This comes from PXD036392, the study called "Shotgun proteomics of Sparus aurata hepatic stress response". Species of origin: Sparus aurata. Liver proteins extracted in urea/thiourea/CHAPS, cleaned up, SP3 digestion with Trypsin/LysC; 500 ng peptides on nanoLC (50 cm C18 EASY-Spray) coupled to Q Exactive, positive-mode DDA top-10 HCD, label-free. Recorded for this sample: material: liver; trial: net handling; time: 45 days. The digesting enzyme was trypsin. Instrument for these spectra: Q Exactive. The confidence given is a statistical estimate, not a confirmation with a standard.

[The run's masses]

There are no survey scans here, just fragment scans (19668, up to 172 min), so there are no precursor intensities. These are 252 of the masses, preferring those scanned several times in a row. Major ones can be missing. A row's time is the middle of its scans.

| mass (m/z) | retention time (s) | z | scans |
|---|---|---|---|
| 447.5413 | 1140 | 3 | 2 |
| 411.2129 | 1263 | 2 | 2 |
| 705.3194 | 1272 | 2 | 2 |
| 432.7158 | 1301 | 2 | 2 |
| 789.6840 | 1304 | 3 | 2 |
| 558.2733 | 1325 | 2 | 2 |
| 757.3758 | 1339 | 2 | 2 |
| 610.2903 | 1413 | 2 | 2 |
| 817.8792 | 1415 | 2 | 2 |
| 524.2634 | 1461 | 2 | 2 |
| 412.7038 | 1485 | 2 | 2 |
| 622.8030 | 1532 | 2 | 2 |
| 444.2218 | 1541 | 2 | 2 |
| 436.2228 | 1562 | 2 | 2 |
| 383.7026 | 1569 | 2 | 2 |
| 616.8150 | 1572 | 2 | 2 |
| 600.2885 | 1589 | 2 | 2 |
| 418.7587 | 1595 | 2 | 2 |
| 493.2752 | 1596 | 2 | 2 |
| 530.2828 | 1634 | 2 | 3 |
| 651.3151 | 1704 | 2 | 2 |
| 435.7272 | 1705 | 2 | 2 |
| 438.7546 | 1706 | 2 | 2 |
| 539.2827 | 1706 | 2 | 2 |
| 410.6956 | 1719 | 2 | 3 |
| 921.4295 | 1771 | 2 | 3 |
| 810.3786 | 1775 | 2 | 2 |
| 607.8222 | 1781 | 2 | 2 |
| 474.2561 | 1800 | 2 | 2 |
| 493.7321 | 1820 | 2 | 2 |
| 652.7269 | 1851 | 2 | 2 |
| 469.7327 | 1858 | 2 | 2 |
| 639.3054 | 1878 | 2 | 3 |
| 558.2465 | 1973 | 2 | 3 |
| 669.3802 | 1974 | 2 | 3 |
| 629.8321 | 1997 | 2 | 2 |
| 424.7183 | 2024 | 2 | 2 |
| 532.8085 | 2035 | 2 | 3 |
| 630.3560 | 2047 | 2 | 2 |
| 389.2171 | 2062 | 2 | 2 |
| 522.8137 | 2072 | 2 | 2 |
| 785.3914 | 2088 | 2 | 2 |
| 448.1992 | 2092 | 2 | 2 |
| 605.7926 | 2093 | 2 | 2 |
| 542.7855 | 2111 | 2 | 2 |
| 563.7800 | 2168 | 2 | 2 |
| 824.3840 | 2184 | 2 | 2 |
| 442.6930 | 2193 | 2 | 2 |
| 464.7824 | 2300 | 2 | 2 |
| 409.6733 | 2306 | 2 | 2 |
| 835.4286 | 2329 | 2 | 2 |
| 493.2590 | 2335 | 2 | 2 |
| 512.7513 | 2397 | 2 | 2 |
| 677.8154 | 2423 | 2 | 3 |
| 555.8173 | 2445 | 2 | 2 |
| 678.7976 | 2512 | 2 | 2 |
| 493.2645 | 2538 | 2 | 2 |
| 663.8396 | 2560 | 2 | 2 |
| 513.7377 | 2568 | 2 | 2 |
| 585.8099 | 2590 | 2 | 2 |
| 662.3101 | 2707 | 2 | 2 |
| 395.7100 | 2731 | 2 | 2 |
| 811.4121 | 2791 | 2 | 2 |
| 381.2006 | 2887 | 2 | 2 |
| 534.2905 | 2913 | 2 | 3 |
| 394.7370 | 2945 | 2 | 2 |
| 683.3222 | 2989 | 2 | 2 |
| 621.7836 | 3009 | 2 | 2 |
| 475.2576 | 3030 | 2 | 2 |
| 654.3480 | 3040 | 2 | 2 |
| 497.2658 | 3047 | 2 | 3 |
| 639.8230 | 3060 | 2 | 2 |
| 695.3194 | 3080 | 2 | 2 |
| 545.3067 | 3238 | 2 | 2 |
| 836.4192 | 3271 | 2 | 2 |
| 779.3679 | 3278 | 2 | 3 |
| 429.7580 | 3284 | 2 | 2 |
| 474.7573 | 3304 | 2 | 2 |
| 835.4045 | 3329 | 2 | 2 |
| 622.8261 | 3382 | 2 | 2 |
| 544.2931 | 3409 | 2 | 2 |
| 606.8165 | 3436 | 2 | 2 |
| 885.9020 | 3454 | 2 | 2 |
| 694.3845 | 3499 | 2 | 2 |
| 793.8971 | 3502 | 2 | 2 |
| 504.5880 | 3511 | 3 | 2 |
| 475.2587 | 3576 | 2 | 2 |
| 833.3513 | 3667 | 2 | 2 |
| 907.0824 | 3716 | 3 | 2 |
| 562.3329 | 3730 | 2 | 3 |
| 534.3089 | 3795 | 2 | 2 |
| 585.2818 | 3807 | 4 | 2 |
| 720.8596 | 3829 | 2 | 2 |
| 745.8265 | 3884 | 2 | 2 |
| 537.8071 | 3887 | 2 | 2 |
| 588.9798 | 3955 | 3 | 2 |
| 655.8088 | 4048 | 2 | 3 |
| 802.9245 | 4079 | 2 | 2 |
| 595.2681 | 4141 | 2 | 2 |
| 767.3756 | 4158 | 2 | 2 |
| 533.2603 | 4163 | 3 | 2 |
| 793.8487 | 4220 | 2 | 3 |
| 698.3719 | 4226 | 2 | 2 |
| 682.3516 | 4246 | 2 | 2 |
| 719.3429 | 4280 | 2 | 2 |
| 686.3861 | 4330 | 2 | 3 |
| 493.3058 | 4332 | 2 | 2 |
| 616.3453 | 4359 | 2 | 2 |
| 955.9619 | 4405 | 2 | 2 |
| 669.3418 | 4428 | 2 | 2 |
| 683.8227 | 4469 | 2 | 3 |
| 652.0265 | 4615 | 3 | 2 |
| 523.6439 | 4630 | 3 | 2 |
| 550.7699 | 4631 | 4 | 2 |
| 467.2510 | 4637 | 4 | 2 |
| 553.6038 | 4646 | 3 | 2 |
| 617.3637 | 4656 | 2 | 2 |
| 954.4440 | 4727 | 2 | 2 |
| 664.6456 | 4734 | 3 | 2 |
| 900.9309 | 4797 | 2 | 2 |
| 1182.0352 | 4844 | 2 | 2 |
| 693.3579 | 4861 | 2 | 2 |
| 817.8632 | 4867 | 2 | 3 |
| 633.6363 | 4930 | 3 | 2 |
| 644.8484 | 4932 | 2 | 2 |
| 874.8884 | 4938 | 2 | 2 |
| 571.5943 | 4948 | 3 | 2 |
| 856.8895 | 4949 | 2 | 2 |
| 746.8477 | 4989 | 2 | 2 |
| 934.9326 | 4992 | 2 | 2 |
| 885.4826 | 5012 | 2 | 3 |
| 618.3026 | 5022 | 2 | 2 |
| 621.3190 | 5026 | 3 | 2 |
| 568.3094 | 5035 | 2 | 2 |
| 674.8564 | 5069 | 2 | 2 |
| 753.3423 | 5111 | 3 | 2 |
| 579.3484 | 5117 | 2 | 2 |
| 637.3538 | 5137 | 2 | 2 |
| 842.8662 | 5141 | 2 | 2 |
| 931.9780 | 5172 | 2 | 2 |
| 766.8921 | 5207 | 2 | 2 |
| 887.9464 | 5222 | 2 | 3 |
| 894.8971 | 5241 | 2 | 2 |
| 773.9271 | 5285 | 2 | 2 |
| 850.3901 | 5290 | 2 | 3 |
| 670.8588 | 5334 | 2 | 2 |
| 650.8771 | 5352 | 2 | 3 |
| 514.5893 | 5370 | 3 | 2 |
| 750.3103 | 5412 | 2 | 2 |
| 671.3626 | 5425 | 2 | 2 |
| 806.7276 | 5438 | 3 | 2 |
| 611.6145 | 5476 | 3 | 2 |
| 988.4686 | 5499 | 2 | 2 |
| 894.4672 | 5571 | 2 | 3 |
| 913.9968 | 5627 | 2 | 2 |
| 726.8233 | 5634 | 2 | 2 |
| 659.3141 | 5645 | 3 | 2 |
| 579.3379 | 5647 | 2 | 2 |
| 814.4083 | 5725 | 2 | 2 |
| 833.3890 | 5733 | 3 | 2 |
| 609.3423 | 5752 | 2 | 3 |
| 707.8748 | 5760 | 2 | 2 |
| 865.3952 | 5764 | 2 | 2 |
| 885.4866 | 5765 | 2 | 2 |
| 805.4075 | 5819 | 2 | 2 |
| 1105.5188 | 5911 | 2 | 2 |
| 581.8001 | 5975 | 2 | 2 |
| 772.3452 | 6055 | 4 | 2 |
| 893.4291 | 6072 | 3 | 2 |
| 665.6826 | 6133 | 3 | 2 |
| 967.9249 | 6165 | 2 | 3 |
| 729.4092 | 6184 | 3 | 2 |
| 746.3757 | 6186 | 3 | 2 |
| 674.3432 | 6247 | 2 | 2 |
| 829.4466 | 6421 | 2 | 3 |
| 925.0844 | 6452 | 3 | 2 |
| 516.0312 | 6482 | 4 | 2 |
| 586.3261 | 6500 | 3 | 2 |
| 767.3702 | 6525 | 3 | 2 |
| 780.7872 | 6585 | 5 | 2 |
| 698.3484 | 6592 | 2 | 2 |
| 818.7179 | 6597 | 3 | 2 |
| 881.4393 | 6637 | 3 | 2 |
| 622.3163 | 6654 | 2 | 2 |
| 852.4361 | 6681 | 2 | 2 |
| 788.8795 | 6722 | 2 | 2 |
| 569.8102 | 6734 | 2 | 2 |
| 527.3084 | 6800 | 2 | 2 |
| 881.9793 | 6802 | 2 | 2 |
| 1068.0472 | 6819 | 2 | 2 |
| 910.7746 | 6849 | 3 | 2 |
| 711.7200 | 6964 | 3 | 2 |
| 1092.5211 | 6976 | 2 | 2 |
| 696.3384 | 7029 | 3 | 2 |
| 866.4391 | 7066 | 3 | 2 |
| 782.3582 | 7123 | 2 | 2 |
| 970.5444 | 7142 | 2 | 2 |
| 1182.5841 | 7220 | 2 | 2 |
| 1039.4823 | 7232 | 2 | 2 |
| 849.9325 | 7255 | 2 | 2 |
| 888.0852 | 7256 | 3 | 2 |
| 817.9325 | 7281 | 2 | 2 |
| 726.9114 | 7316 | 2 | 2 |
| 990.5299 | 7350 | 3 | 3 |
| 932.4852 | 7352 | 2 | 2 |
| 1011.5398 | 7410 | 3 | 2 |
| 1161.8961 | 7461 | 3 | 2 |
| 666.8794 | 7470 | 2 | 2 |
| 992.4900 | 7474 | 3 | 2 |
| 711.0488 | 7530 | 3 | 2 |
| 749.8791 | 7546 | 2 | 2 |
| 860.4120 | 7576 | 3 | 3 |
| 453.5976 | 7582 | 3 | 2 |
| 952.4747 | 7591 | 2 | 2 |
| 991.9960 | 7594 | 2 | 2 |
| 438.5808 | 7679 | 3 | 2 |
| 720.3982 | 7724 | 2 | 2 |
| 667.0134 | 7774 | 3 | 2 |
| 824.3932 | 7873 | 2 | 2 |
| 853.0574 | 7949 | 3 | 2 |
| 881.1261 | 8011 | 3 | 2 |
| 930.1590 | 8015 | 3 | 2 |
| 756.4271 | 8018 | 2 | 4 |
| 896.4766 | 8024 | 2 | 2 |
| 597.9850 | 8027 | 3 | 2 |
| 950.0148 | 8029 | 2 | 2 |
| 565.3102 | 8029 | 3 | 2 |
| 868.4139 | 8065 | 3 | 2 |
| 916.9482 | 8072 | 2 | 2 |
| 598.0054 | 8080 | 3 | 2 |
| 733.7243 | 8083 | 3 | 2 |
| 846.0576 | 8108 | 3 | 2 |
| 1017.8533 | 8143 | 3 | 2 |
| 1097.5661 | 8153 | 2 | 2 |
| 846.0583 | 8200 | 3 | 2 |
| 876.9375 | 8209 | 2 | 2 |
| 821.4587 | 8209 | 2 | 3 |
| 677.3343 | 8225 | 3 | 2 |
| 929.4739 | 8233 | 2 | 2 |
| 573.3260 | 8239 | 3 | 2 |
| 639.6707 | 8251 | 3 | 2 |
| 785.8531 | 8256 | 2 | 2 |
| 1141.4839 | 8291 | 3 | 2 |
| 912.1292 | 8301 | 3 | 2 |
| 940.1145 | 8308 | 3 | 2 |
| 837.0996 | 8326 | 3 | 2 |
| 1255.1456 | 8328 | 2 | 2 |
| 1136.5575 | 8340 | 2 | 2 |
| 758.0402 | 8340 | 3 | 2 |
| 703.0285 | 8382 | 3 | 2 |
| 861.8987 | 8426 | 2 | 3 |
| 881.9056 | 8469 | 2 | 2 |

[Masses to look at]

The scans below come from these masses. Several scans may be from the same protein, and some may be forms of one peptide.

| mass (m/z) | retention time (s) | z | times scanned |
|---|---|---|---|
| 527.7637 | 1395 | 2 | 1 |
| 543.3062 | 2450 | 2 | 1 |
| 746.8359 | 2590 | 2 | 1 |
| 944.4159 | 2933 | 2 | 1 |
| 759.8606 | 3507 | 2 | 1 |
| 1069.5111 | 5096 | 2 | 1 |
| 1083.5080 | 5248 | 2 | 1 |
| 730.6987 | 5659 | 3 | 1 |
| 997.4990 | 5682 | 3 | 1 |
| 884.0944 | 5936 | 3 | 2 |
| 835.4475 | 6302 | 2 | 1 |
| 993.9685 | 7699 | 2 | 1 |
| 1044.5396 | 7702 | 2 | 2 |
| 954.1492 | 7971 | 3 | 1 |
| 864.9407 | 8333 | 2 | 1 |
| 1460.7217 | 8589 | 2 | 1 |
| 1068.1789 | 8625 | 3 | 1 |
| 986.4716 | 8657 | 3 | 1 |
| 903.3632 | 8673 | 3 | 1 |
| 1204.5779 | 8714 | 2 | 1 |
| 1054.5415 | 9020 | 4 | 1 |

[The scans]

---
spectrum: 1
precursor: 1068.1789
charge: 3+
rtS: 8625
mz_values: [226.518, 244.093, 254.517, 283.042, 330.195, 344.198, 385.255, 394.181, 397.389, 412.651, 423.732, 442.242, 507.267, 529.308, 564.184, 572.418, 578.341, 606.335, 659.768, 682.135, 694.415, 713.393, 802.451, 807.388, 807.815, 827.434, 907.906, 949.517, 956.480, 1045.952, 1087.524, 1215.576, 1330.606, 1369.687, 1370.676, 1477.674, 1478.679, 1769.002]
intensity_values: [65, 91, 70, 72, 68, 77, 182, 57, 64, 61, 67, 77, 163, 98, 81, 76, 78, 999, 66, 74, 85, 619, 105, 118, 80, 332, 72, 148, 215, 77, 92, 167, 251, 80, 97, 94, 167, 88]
Sequence: HGAQLVPVFSFGENELFDQMENPSGSPLR
How sure: 0.99
Source protein: Acyltransferase (mogat3a, A0A671UJE7)
Fragment matches: 385.26 = y_3 | 529.31 = y_5 | 713.39 = y_7 | 827.43 = y_8 | 956.48 = y_9 | 1087.52 = y_10 | 1215.58 = y_11 | 1330.61 = y_12 | 1477.67 = y_13 | 394.18 = b_4 | 507.27 = b_5 | 606.34 = b_6 | 802.45 = b_8 | 949.52 = b_9 | 1369.69 = b_13 | 578.34 = a_6 | 244.09 = EN internal | 344.20 = PVF internal | 1478.68 = y_13 13C

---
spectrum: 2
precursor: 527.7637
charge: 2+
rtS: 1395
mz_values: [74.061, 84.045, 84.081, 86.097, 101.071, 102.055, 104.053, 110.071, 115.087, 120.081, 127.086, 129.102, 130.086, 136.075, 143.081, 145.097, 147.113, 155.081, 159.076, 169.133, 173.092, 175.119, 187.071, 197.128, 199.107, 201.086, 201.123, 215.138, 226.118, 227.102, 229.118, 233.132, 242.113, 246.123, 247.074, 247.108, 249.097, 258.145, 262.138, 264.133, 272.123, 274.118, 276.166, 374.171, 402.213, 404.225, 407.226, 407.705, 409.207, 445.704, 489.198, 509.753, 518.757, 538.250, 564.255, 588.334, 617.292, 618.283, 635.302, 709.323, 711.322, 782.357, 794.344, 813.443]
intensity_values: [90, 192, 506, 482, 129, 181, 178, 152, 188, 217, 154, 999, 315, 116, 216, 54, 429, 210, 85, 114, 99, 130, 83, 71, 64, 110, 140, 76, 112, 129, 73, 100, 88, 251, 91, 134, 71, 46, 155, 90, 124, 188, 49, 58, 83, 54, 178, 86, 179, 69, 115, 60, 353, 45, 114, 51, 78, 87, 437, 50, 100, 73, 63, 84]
Sequence: QYKPEFDK
How sure: 0.99
Source protein: isocitrate dehydrogenase (NADP(+)) (IDH2, A0A671WT70)
Fragment matches: 147.11 = y_1 | 262.14 = y_2 | 409.21 = y_3 | 538.25 = y_4 | 635.30 = y_5 | 129.10 = y_1-H2O | 130.09 = y_1-NH3 | 617.29 = y_5-H2O | 274.12 = b_2-H2O | 402.21 = b_3-H2O | 445.70 = b_7-H2O++ | 101.07 = a_1 | 264.13 = a_2 | 518.76 = p-H2O++ | 374.17 = PEF internal | 489.20 = PEFD internal | 84.05 = E-H2O immonium | 84.08 = K-NH3 immonium | 102.06 = E immonium | 120.08 = F immonium | 136.08 = Y immonium
Likely interfering peptide: AAEAFC[Carbamidomethyl]QTR, 2+, precursor 527.24. Ions: 143.08 = b_2 | 175.12 = y_1 | 272.12 = b_3 | 276.17 = y_2 | 404.23 = y_3 | 564.26 = y_4 | 711.32 = y_5 | 782.36 = y_6

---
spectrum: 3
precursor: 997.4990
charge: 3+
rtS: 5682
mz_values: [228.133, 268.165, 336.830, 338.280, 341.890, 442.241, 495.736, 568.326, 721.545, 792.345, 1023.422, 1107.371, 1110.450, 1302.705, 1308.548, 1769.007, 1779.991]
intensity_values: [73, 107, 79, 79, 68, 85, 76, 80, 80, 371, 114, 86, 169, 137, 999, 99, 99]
Sequence: LSKPATLNSYVQPVALPTSC[Carbamidomethyl]APAGTMC[Carbamidomethyl]R
How sure: 0.60
Other possibilities: something else 0.40
Source protein: trypsin (LOC115566653, A0A671WLF8), if the peptide is right
Fragment matches: 792.35 = y_7 | 1023.42 = y_9 | 1110.45 = y_10 | 1308.55 = y_12 | 1302.71 = b_12 | 1779.99 = b_17 | 228.13 = LN internal | 268.17 = PVA internal

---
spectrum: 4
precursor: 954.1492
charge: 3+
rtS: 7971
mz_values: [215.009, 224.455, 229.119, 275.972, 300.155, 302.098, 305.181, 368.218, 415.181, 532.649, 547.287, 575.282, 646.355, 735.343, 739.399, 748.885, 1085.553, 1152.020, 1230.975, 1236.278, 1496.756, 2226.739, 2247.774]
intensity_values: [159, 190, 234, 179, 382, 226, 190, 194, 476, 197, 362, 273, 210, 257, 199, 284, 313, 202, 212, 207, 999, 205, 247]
Sequence: LDADLYPLGSGYVPEIDSVHDISVGTK
How sure: 0.60
Other possibilities: something else 0.40
Source protein: Polypyrimidine tract-binding protein 1 (PTBP1, A0A671YY51), if the peptide is right
Fragment matches: 305.18 = y_3 | 1496.76 = y_14 | 748.89 = y_14++ | 1085.55 = y_21++ | 229.12 = b_2 | 300.16 = b_3 | 415.18 = b_4 | 302.10 = DAD internal | 575.28 = PLGSGY internal

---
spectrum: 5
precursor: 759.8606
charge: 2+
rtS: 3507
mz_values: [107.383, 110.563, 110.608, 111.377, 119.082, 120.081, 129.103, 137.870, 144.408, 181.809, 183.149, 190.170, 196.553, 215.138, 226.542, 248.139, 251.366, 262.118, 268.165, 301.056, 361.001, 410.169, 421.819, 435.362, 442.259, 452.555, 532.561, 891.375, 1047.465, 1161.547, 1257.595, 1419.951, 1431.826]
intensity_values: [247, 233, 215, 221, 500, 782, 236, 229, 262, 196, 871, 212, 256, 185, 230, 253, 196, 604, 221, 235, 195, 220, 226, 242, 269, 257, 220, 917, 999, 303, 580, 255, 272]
Sequence: FNPIGVENTEENR
How sure: 0.90
Source protein: Fructose-bisphosphate aldolase (ALDOC, A0A671WRF5)
Fragment matches: 891.38 = y_7 | 1047.47 = y_9 | 1257.60 = y_11 | 262.12 = b_2 | 268.17 = PIG internal | 120.08 = F immonium

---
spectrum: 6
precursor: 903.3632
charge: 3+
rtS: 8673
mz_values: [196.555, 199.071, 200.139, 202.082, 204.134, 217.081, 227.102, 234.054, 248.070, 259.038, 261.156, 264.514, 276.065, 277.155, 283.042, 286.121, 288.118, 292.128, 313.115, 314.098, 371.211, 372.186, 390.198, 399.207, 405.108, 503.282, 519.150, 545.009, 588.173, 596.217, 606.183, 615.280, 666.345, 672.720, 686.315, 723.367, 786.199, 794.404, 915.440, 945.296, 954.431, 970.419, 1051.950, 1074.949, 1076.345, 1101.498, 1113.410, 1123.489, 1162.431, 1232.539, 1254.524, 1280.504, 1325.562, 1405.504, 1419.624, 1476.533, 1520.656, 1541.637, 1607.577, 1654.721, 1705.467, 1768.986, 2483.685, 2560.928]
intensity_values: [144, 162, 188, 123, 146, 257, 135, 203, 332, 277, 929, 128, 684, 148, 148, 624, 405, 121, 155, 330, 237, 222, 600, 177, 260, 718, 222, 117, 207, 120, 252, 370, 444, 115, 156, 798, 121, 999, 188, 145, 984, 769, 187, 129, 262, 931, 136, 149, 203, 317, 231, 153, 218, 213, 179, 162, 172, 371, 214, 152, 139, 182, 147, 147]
Sequence: DC[Carbamidomethyl]ENSYPGMITDAMFC[Carbamidomethyl]AGYLEGGK and a sodium ion in place of a proton (+21.982 Da), position not fixed by the fragments
How sure: 0.90
Source protein: trypsin (LOC115566653, A0A671WLF8)
Fragment matches: 204.13 = y_2 | 261.16 = y_3 | 390.20 = y_4 | 503.28 = y_5 | 666.35 = y_6 | 723.37 = y_7 | 794.40 = y_8 | 954.43 = y_9 | 1101.50 = y_10 | 1232.54 = y_11 | 1541.64 = y_14 | 1654.72 = y_15 | 970.42 = y_18++ | 1051.95 = y_19++ | 276.07 = b_2 | 405.11 = b_3 | 519.15 = b_4 | 606.18 = b_5 | 1405.50 = b_12 | 1476.53 = b_13 | 1607.58 = b_14 | 372.19 = y_4-H2O | 588.17 = b_5-H2O | 248.07 = a_2 | 202.08 = NS internal | 277.16 = YL internal | 286.12 = PGM internal | 292.13 = AGY internal | 399.21 = PGMI internal

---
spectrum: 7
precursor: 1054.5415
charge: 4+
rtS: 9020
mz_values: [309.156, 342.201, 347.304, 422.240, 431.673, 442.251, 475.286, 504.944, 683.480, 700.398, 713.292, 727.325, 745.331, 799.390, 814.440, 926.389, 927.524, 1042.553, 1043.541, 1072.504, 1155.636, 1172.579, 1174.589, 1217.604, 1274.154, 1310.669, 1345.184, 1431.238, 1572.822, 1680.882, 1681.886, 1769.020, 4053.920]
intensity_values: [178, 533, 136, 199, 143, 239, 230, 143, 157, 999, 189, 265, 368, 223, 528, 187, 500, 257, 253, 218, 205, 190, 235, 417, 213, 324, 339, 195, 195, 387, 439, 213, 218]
Sequence: DLISDSNPMVVANAVAALSEIAESHPNSNLLDLNPQTINK
How sure: 0.90
Source protein: AP complex subunit beta (AP1B1, A0A671V489)
Fragment matches: 475.29 = y_4 | 700.40 = y_6 | 814.44 = y_7 | 927.52 = y_8 | 1042.55 = y_9 | 1155.64 = y_10 | 1680.88 = y_15 | 1217.60 = y_22++ | 1274.15 = y_23++ | 1345.18 = y_25++ | 342.20 = b_3 | 745.33 = b_7 | 1072.50 = b_10 | 727.33 = b_7-H2O | 1681.89 = y_15 13C

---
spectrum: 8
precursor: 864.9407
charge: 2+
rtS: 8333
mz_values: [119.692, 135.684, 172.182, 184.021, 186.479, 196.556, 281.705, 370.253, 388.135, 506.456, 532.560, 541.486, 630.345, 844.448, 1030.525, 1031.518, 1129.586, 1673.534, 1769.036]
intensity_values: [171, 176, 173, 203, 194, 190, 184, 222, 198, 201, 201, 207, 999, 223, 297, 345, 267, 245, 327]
Sequence: EEELVVWVDPLDGTK
How sure: 0.90
Source protein: 3'(2'),5'-bisphosphate nucleotidase 1 (BPNT1, A0A671XM87)
Fragment matches: 630.35 = y_6 | 844.45 = y_8 | 1030.53 = y_9 | 1129.59 = y_10 | 388.14 = b_3

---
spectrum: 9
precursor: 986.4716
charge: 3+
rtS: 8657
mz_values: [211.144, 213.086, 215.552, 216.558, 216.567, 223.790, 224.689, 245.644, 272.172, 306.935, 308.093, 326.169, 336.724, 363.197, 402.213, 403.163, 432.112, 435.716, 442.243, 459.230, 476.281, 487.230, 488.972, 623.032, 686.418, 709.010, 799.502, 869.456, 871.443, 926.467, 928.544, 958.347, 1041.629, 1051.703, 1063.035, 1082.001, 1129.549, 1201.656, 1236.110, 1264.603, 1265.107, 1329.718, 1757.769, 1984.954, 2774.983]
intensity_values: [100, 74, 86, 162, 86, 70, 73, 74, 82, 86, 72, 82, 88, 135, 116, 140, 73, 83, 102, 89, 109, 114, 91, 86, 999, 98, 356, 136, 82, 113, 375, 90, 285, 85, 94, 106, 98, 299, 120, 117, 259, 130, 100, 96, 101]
Sequence: VSGWGNTMSSVSGDQLQC[Carbamidomethyl]LEIPILSTR with a sodium ion in place of a proton (+21.982 Da) (unlocalised)
How sure: 0.40
Other possibilities: something else 0.60
Source protein: trypsin (LOC115566653, A0A671WLF8), if the peptide is right
Fragment matches: 363.20 = y_3 | 476.28 = y_4 | 686.42 = y_6 | 799.50 = y_7 | 928.54 = y_8 | 1041.63 = y_9 | 1201.66 = y_10 | 1329.72 = y_11 | 926.47 = y_16++ | 1063.04 = y_19++ | 1264.60 = y_23++ | 487.23 = b_5 | 211.14 = IP internal | 403.16 = C[Carbamidomethyl]LE internal | 1265.11 = y_23++ 13C

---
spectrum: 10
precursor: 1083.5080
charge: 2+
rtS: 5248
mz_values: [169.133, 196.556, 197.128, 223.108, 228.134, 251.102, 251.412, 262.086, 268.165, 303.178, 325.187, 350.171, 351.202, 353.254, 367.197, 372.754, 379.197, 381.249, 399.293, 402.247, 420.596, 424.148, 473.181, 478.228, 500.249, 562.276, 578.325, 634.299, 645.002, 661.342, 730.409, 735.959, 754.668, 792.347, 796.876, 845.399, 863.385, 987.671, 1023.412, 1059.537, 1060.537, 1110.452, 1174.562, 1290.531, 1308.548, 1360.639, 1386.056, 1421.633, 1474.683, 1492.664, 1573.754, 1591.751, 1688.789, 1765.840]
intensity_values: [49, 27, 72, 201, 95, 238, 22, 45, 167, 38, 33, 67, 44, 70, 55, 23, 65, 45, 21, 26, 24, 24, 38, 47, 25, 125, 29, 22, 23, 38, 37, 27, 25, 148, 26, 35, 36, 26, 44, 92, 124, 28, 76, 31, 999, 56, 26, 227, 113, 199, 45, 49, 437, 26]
Sequence: SYVQPVALPTSC[Carbamidomethyl]APAGTMC[Carbamidomethyl]R
How sure: 0.99
Source protein: trypsin (LOC115566653, A0A671WLF8)
Fragment matches: 792.35 = y_7 | 863.39 = y_8 | 1023.41 = y_9 | 1110.45 = y_10 | 1308.55 = y_12 | 1421.63 = y_13 | 1492.66 = y_14 | 1591.75 = y_15 | 1688.79 = y_16 | 251.10 = b_2 | 350.17 = b_3 | 478.23 = b_4 | 1290.53 = y_12-H2O | 223.11 = a_2 | 169.13 = PV-CO internal | 197.13 = PV internal | 228.13 = VQ internal | 268.17 = PVA internal | 325.19 = VQP internal | 381.25 = PVAL internal

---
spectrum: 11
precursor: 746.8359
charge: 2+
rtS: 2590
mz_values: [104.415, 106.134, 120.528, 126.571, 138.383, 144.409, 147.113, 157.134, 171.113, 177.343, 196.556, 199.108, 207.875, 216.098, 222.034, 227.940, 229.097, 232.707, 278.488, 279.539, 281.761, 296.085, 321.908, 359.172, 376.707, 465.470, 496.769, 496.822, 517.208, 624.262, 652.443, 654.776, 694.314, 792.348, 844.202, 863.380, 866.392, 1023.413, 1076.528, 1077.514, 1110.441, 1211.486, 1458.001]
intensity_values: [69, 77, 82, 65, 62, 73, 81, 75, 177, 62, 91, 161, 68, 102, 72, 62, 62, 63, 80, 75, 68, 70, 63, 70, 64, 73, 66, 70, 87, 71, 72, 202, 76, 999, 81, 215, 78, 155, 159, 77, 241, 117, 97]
Relative to scan 10, this peptide measures about 673.34 Da lighter. Shared peaks include that scan's y_7, y_8, y_9 and y_10.
Sequence: ALPTSC[Carbamidomethyl]APAGTMC[Carbamidomethyl]R
How sure: 0.99
Source protein: trypsin (LOC115566653, A0A671WLF8)
Fragment matches: 624.26 = y_5 | 792.35 = y_7 | 863.38 = y_8 | 1023.41 = y_9 | 1110.44 = y_10 | 1211.49 = y_11 | 654.78 = y_12++ | 157.13 = a_2 | 171.11 = PT-CO internal | 199.11 = PT internal | 517.21 = PTSC[Carbamidomethyl]A internal

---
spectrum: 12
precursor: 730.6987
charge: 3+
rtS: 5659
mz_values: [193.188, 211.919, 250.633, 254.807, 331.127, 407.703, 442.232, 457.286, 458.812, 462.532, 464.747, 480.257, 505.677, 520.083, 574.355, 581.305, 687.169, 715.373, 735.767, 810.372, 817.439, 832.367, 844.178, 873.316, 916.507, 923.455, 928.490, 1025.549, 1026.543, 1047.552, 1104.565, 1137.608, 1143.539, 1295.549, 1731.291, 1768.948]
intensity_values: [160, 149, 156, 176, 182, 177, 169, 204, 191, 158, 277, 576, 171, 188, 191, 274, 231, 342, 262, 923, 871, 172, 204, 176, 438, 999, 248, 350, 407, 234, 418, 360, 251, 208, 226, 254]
Sequence: VGSHVTGGDIYGMVNENSLIK
How sure: 0.90
Source protein: H(+)-transporting two-sector ATPase (ATP6V1A, A0A671TRX5)
Fragment matches: 574.36 = y_5 | 817.44 = y_7 | 916.51 = y_8 | 1047.55 = y_9 | 1104.57 = y_10 | 480.26 = b_5 | 581.31 = b_6 | 810.37 = b_9 | 923.46 = b_10 | 1143.54 = b_12

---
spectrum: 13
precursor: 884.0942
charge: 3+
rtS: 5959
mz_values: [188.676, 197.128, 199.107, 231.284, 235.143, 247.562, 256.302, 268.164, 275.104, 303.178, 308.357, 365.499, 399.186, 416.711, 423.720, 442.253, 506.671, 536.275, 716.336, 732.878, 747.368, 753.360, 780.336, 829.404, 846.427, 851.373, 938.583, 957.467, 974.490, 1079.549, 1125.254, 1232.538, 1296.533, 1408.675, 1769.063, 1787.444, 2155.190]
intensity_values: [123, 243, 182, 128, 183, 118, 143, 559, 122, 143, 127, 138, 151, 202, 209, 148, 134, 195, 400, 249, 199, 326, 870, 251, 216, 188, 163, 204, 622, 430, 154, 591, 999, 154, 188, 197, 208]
Sequence: PATLNSYVQPVALPTSC[Carbamidomethyl]APAGTM[Oxidation]C[Carbamidomethyl]K
How sure: 0.75
Other possibilities: PATLNSYVQPVALPTSC[Carbamidomethyl]AP[Oxidation]AGTMC[Carbamidomethyl]K 0.15
Source protein: a variant or close relative of trypsin (LOC115566653, A0A671WLF8)
Fragment matches for the first candidate: 780.34 = y_7 | 851.37 = y_8 | 1296.53 = y_12 | 747.37 = b_7 | 846.43 = b_8 | 974.49 = b_9 | 716.34 = y_7-CH4SO | 1232.54 = y_12-CH4SO | 829.40 = b_8-NH3 | 957.47 = b_9-NH3 | 268.16 = PVA internal

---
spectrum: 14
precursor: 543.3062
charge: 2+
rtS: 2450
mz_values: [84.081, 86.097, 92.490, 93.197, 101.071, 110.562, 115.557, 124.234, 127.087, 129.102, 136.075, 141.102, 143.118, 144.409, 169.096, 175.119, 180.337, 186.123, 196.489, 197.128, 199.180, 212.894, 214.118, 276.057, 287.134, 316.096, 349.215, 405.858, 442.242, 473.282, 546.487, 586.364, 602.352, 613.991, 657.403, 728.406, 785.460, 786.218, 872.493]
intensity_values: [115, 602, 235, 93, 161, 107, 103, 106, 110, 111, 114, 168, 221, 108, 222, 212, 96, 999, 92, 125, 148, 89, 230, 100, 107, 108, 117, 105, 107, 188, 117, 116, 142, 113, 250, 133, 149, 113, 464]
Sequence: NVSQAIQAVR
How sure: 0.99
Source protein: Alpha-aminoadipic semialdehyde synthase, mitochondrial (AASS, A0A671V066)
Fragment matches: 175.12 = y_1 | 473.28 = y_4 | 586.36 = y_5 | 657.40 = y_6 | 785.46 = y_7 | 872.49 = y_8 | 214.12 = b_2 | 186.12 = a_2 | 287.13 = SQA internal | 86.10 = L/I immonium | 101.07 = Q immonium

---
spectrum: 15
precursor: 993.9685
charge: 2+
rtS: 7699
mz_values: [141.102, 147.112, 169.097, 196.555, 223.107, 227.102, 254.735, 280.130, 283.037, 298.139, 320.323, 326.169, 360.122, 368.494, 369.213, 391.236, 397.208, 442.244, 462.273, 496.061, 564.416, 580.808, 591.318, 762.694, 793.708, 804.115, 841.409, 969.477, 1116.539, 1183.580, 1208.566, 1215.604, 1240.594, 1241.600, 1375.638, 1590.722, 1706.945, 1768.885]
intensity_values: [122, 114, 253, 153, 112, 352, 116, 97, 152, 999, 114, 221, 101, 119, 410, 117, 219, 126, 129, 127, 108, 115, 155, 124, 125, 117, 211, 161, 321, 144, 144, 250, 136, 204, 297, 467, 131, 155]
Sequence: APEVSQC[Carbamidomethyl]VFQSYEAMLK
How sure: 0.99
Source protein: AP complex subunit beta (AP1B1, A0A671V489)
Fragment matches: 147.11 = y_1 | 391.24 = y_3 | 462.27 = y_4 | 591.32 = y_5 | 841.41 = y_7 | 969.48 = y_8 | 1116.54 = y_9 | 1215.60 = y_10 | 1375.64 = y_11 | 1590.72 = y_13 | 169.10 = b_2 | 298.14 = b_3 | 397.21 = b_4 | 280.13 = b_3-H2O | 141.10 = a_2 | 369.21 = a_4 | 227.10 = PE internal | 326.17 = PEV internal

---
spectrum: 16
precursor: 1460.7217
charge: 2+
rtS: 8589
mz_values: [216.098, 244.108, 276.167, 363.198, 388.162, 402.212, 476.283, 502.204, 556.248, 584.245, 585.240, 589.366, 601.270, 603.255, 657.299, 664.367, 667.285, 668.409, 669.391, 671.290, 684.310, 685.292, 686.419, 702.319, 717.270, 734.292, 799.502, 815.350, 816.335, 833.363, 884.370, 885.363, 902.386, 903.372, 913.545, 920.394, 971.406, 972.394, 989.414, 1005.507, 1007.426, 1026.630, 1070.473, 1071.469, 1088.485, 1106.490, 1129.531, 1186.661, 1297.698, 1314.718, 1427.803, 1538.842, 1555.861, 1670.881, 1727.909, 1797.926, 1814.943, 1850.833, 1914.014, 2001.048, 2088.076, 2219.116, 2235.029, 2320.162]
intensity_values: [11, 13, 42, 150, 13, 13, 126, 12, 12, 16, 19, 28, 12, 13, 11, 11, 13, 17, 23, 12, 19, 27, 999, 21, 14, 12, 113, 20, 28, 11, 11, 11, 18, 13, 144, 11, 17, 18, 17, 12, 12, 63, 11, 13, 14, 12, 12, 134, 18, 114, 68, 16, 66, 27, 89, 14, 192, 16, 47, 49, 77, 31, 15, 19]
Sequence: VSGWGNTMSSVSGDQLQC[Carbamidomethyl]LNIPILSTR
How sure: 0.99
Source protein: a variant or close relative of trypsin (LOC115566653, A0A671WLF8)
Fragment matches: 276.17 = y_2 | 363.20 = y_3 | 476.28 = y_4 | 589.37 = y_5 | 686.42 = y_6 | 799.50 = y_7 | 913.55 = y_8 | 1026.63 = y_9 | 1186.66 = y_10 | 1314.72 = y_11 | 1427.80 = y_12 | 1555.86 = y_13 | 1670.88 = y_14 | 1727.91 = y_15 | 1814.94 = y_16 | 1914.01 = y_17 | 2001.05 = y_18 | 2088.08 = y_19 | 2219.12 = y_20 | 2320.16 = y_21 | 601.27 = b_6 | 702.32 = b_7 | 833.36 = b_8 | 920.39 = b_9 | 1007.43 = b_10 | 1106.49 = b_11 | 2235.03 = b_21 | 668.41 = y_6-H2O | 669.39 = y_6-NH3 | 1297.70 = y_11-NH3 | 1538.84 = y_13-NH3 | 1797.93 = y_16-NH3 | 584.25 = b_6-NH3 | 684.31 = b_7-H2O | 685.29 = b_7-NH3 | 815.35 = b_8-H2O | 816.34 = b_8-NH3 | 902.39 = b_9-H2O | 903.37 = b_9-NH3 | 989.41 = b_10-H2O | 1088.49 = b_11-H2O | 216.10 = NT internal | 244.11 = GW internal | 388.16 = C[Carbamidomethyl]LN internal

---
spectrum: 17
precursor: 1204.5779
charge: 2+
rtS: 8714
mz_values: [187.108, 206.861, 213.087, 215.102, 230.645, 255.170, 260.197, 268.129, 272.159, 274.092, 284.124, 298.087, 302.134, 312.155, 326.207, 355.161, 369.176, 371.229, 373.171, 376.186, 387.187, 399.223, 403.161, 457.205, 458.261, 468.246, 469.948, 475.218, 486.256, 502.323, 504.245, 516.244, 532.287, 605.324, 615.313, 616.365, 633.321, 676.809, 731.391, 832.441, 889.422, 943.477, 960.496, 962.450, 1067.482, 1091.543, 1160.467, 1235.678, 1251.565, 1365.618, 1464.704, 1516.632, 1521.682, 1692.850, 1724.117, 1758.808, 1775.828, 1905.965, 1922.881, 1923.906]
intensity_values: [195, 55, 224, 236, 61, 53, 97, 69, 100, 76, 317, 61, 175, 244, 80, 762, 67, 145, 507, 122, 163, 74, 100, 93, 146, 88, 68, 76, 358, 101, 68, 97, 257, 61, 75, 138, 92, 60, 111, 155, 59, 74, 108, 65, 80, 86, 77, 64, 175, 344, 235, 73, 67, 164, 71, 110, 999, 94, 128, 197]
Sequence: DVSALFPDVVNC[Carbamidomethyl]MQTDNLELK
How sure: 0.99
Source protein: AP complex subunit beta (AP1B1, A0A671V489)
Fragment matches: 260.20 = y_2 | 502.32 = y_4 | 616.37 = y_5 | 731.39 = y_6 | 832.44 = y_7 | 960.50 = y_8 | 1091.54 = y_9 | 1251.57 = y_10 | 1365.62 = y_11 | 1775.83 = y_15 | 1922.88 = y_16 | 215.10 = b_2 | 302.13 = b_3 | 373.17 = b_4 | 486.26 = b_5 | 633.32 = b_6 | 371.23 = y_3-H2O | 943.48 = y_8-NH3 | 1758.81 = y_15-NH3 | 284.12 = b_3-H2O | 355.16 = b_4-H2O | 468.25 = b_5-H2O | 615.31 = b_6-H2O | 187.11 = a_2 | 458.26 = a_5 | 605.32 = a_6 | 213.09 = PD internal | 272.16 = SAL internal | 312.16 = PDV internal

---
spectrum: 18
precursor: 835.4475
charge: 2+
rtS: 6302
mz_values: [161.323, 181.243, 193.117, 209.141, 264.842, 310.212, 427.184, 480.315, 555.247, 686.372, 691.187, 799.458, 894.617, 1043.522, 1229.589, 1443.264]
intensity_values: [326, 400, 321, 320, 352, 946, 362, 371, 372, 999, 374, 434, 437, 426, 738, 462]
Sequence: ITIIGEEDLPAEEIK
How sure: 0.90
Source protein: 3'(2'),5'-bisphosphate nucleotidase 1 (BPNT1, A0A671XM87)
Fragment matches: 686.37 = y_6 | 799.46 = y_7 | 1043.52 = y_9 | 1229.59 = y_11 | 310.21 = b_3-H2O | 480.32 = b_5-H2O | 427.18 = PAEE internal

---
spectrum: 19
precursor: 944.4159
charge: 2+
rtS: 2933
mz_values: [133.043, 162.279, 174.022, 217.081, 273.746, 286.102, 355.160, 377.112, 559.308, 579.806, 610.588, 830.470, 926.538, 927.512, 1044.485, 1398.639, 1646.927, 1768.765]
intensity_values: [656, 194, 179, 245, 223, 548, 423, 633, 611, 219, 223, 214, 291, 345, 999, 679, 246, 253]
Sequence: SEC[Carbamidomethyl]LPQEPASDDPESVK
How sure: 0.90
Source protein: FAS-associated factor 2 (FAF2, A0A671Z3C9)
Fragment matches: 559.31 = y_5 | 1044.49 = y_10 | 1398.64 = y_13 | 217.08 = b_2 | 377.11 = b_3 | 355.16 = PQE internal | 133.04 = C(cam) immonium

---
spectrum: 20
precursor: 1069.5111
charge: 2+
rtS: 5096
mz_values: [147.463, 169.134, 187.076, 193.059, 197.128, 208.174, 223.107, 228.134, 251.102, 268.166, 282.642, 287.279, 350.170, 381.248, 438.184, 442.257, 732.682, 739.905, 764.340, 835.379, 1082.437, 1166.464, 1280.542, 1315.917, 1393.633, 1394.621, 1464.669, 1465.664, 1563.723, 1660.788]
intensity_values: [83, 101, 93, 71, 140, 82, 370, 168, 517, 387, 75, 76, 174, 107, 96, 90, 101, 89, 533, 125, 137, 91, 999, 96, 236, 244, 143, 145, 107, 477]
Sequence: SYVQPVALPTSC[Carbamidomethyl]APAGTMC[Carbamidomethyl]K
How sure: 0.99
Source protein: a variant or close relative of trypsin (LOC115566653, A0A671WLF8)
Fragment matches: 438.18 = y_3 | 764.34 = y_7 | 835.38 = y_8 | 1082.44 = y_10 | 1280.54 = y_12 | 1393.63 = y_13 | 1464.67 = y_14 | 1563.72 = y_15 | 1660.79 = y_16 | 251.10 = b_2 | 350.17 = b_3 | 1166.46 = y_11-NH3 | 223.11 = a_2 | 169.13 = PV-CO internal | 197.13 = PV internal | 228.13 = VQ internal | 268.17 = PVA internal | 381.25 = PVAL internal | 1465.66 = y_14 13C

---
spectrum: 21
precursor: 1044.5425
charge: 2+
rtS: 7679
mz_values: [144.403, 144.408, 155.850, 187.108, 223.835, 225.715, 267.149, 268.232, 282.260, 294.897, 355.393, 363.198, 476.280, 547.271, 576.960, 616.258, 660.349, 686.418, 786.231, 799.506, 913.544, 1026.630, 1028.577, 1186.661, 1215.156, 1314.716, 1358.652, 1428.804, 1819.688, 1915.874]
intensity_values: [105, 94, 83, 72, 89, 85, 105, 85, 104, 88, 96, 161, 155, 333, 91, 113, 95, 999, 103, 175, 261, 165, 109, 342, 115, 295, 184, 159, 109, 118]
Relative to scan 16, the neutral mass is about 832.36 Da lighter. Recurring here: scan 16's y_3, y_4, y_6, y_7, y_8, y_9, y_10 and y_11.
Sequence: SSVSGDQLQC[Carbamidomethyl]LNIPILSTR
How sure: 0.90
Source protein: a variant or close relative of trypsin (LOC115566653, A0A671WLF8)
Fragment matches: 363.20 = y_3 | 476.28 = y_4 | 686.42 = y_6 | 799.51 = y_7 | 913.54 = y_8 | 1026.63 = y_9 | 1186.66 = y_10 | 1314.72 = y_11 | 187.11 = SV internal

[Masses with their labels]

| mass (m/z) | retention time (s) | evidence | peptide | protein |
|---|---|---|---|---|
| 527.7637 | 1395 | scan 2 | QYKPEFDK | IDH2 |
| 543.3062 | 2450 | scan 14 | NVSQAIQAVR | AASS |
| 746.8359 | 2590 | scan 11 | ALPTSC[Carbamidomethyl]APAGTMC[Carbamidomethyl]R | trypsin (A0A671WLF8) |
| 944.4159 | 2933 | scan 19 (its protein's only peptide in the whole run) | SEC[Carbamidomethyl]LPQEPASDDPESVK | FAF2 (rests on one peptide) |
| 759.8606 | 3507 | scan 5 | FNPIGVENTEENR | ALDOC |
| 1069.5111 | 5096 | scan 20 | SYVQPVALPTSC[Carbamidomethyl]APAGTMC[Carbamidomethyl]K | a variant or close relative of trypsin (A0A671WLF8) |
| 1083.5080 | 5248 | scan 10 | SYVQPVALPTSC[Carbamidomethyl]APAGTMC[Carbamidomethyl]R | trypsin (A0A671WLF8) |
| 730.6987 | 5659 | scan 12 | VGSHVTGGDIYGMVNENSLIK | ATP6V1A |
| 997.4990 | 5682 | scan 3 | LSKPATLNSYVQPVALPTSC[Carbamidomethyl]APAGTMC[Carbamidomethyl]R (uncertain) | trypsin (A0A671WLF8), if the peptide is right |
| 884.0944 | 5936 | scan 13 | PATLNSYVQPVALPTSC[Carbamidomethyl]APAGTM[Oxidation]C[Carbamidomethyl]K (site uncertain) | a variant or close relative of trypsin (A0A671WLF8) |
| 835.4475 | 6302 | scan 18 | ITIIGEEDLPAEEIK | BPNT1 |
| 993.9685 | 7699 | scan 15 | APEVSQC[Carbamidomethyl]VFQSYEAMLK | AP1B1 |
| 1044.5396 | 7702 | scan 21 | SSVSGDQLQC[Carbamidomethyl]LNIPILSTR | a variant or close relative of trypsin (A0A671WLF8) |
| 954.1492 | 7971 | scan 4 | LDADLYPLGSGYVPEIDSVHDISVGTK (uncertain) | PTBP1, if the peptide is right |
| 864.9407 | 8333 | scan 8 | EEELVVWVDPLDGTK | BPNT1 |
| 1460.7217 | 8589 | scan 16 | VSGWGNTMSSVSGDQLQC[Carbamidomethyl]LNIPILSTR | a variant or close relative of trypsin (A0A671WLF8) |
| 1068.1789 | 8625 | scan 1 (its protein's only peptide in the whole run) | HGAQLVPVFSFGENELFDQMENPSGSPLR | mogat3a (rests on one peptide) |
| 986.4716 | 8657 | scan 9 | VSGWGNTMSSVSGDQLQC[Carbamidomethyl]LEIPILSTR + a sodium ion in place of a proton (+21.982 Da) (site open) (only a guess) | trypsin (A0A671WLF8), if the peptide is right |
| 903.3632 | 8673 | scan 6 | DC[Carbamidomethyl]ENSYPGMITDAMFC[Carbamidomethyl]AGYLEGGK and a sodium ion in place of a proton (+21.982 Da), position not fixed by the fragments | trypsin (A0A671WLF8) |
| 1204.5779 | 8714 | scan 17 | DVSALFPDVVNC[Carbamidomethyl]MQTDNLELK | AP1B1 |
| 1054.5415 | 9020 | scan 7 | DLISDSNPMVVANAVAALSEIAESHPNSNLLDLNPQTINK | AP1B1 |

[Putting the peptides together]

- Scans 6, 10, 11, 13, 16, 20 and 21: 7 peptides of trypsin (LOC115566653, A0A671WLF8) or of its close relatives. Scans 3 and 9 may belong here too.
- Scans 7, 15 and 17: 3 peptides of AP complex subunit beta (AP1B1, A0A671V489). These scans cover residues 63-83, 184-223 and 985-1001 of its 1002 residues.
- Scans 8 and 18: 2 peptides of 3'(2'),5'-bisphosphate nucleotidase 1 (BPNT1, A0A671XM87). These scans cover residues 69-83 and 109-123 of its 337 residues.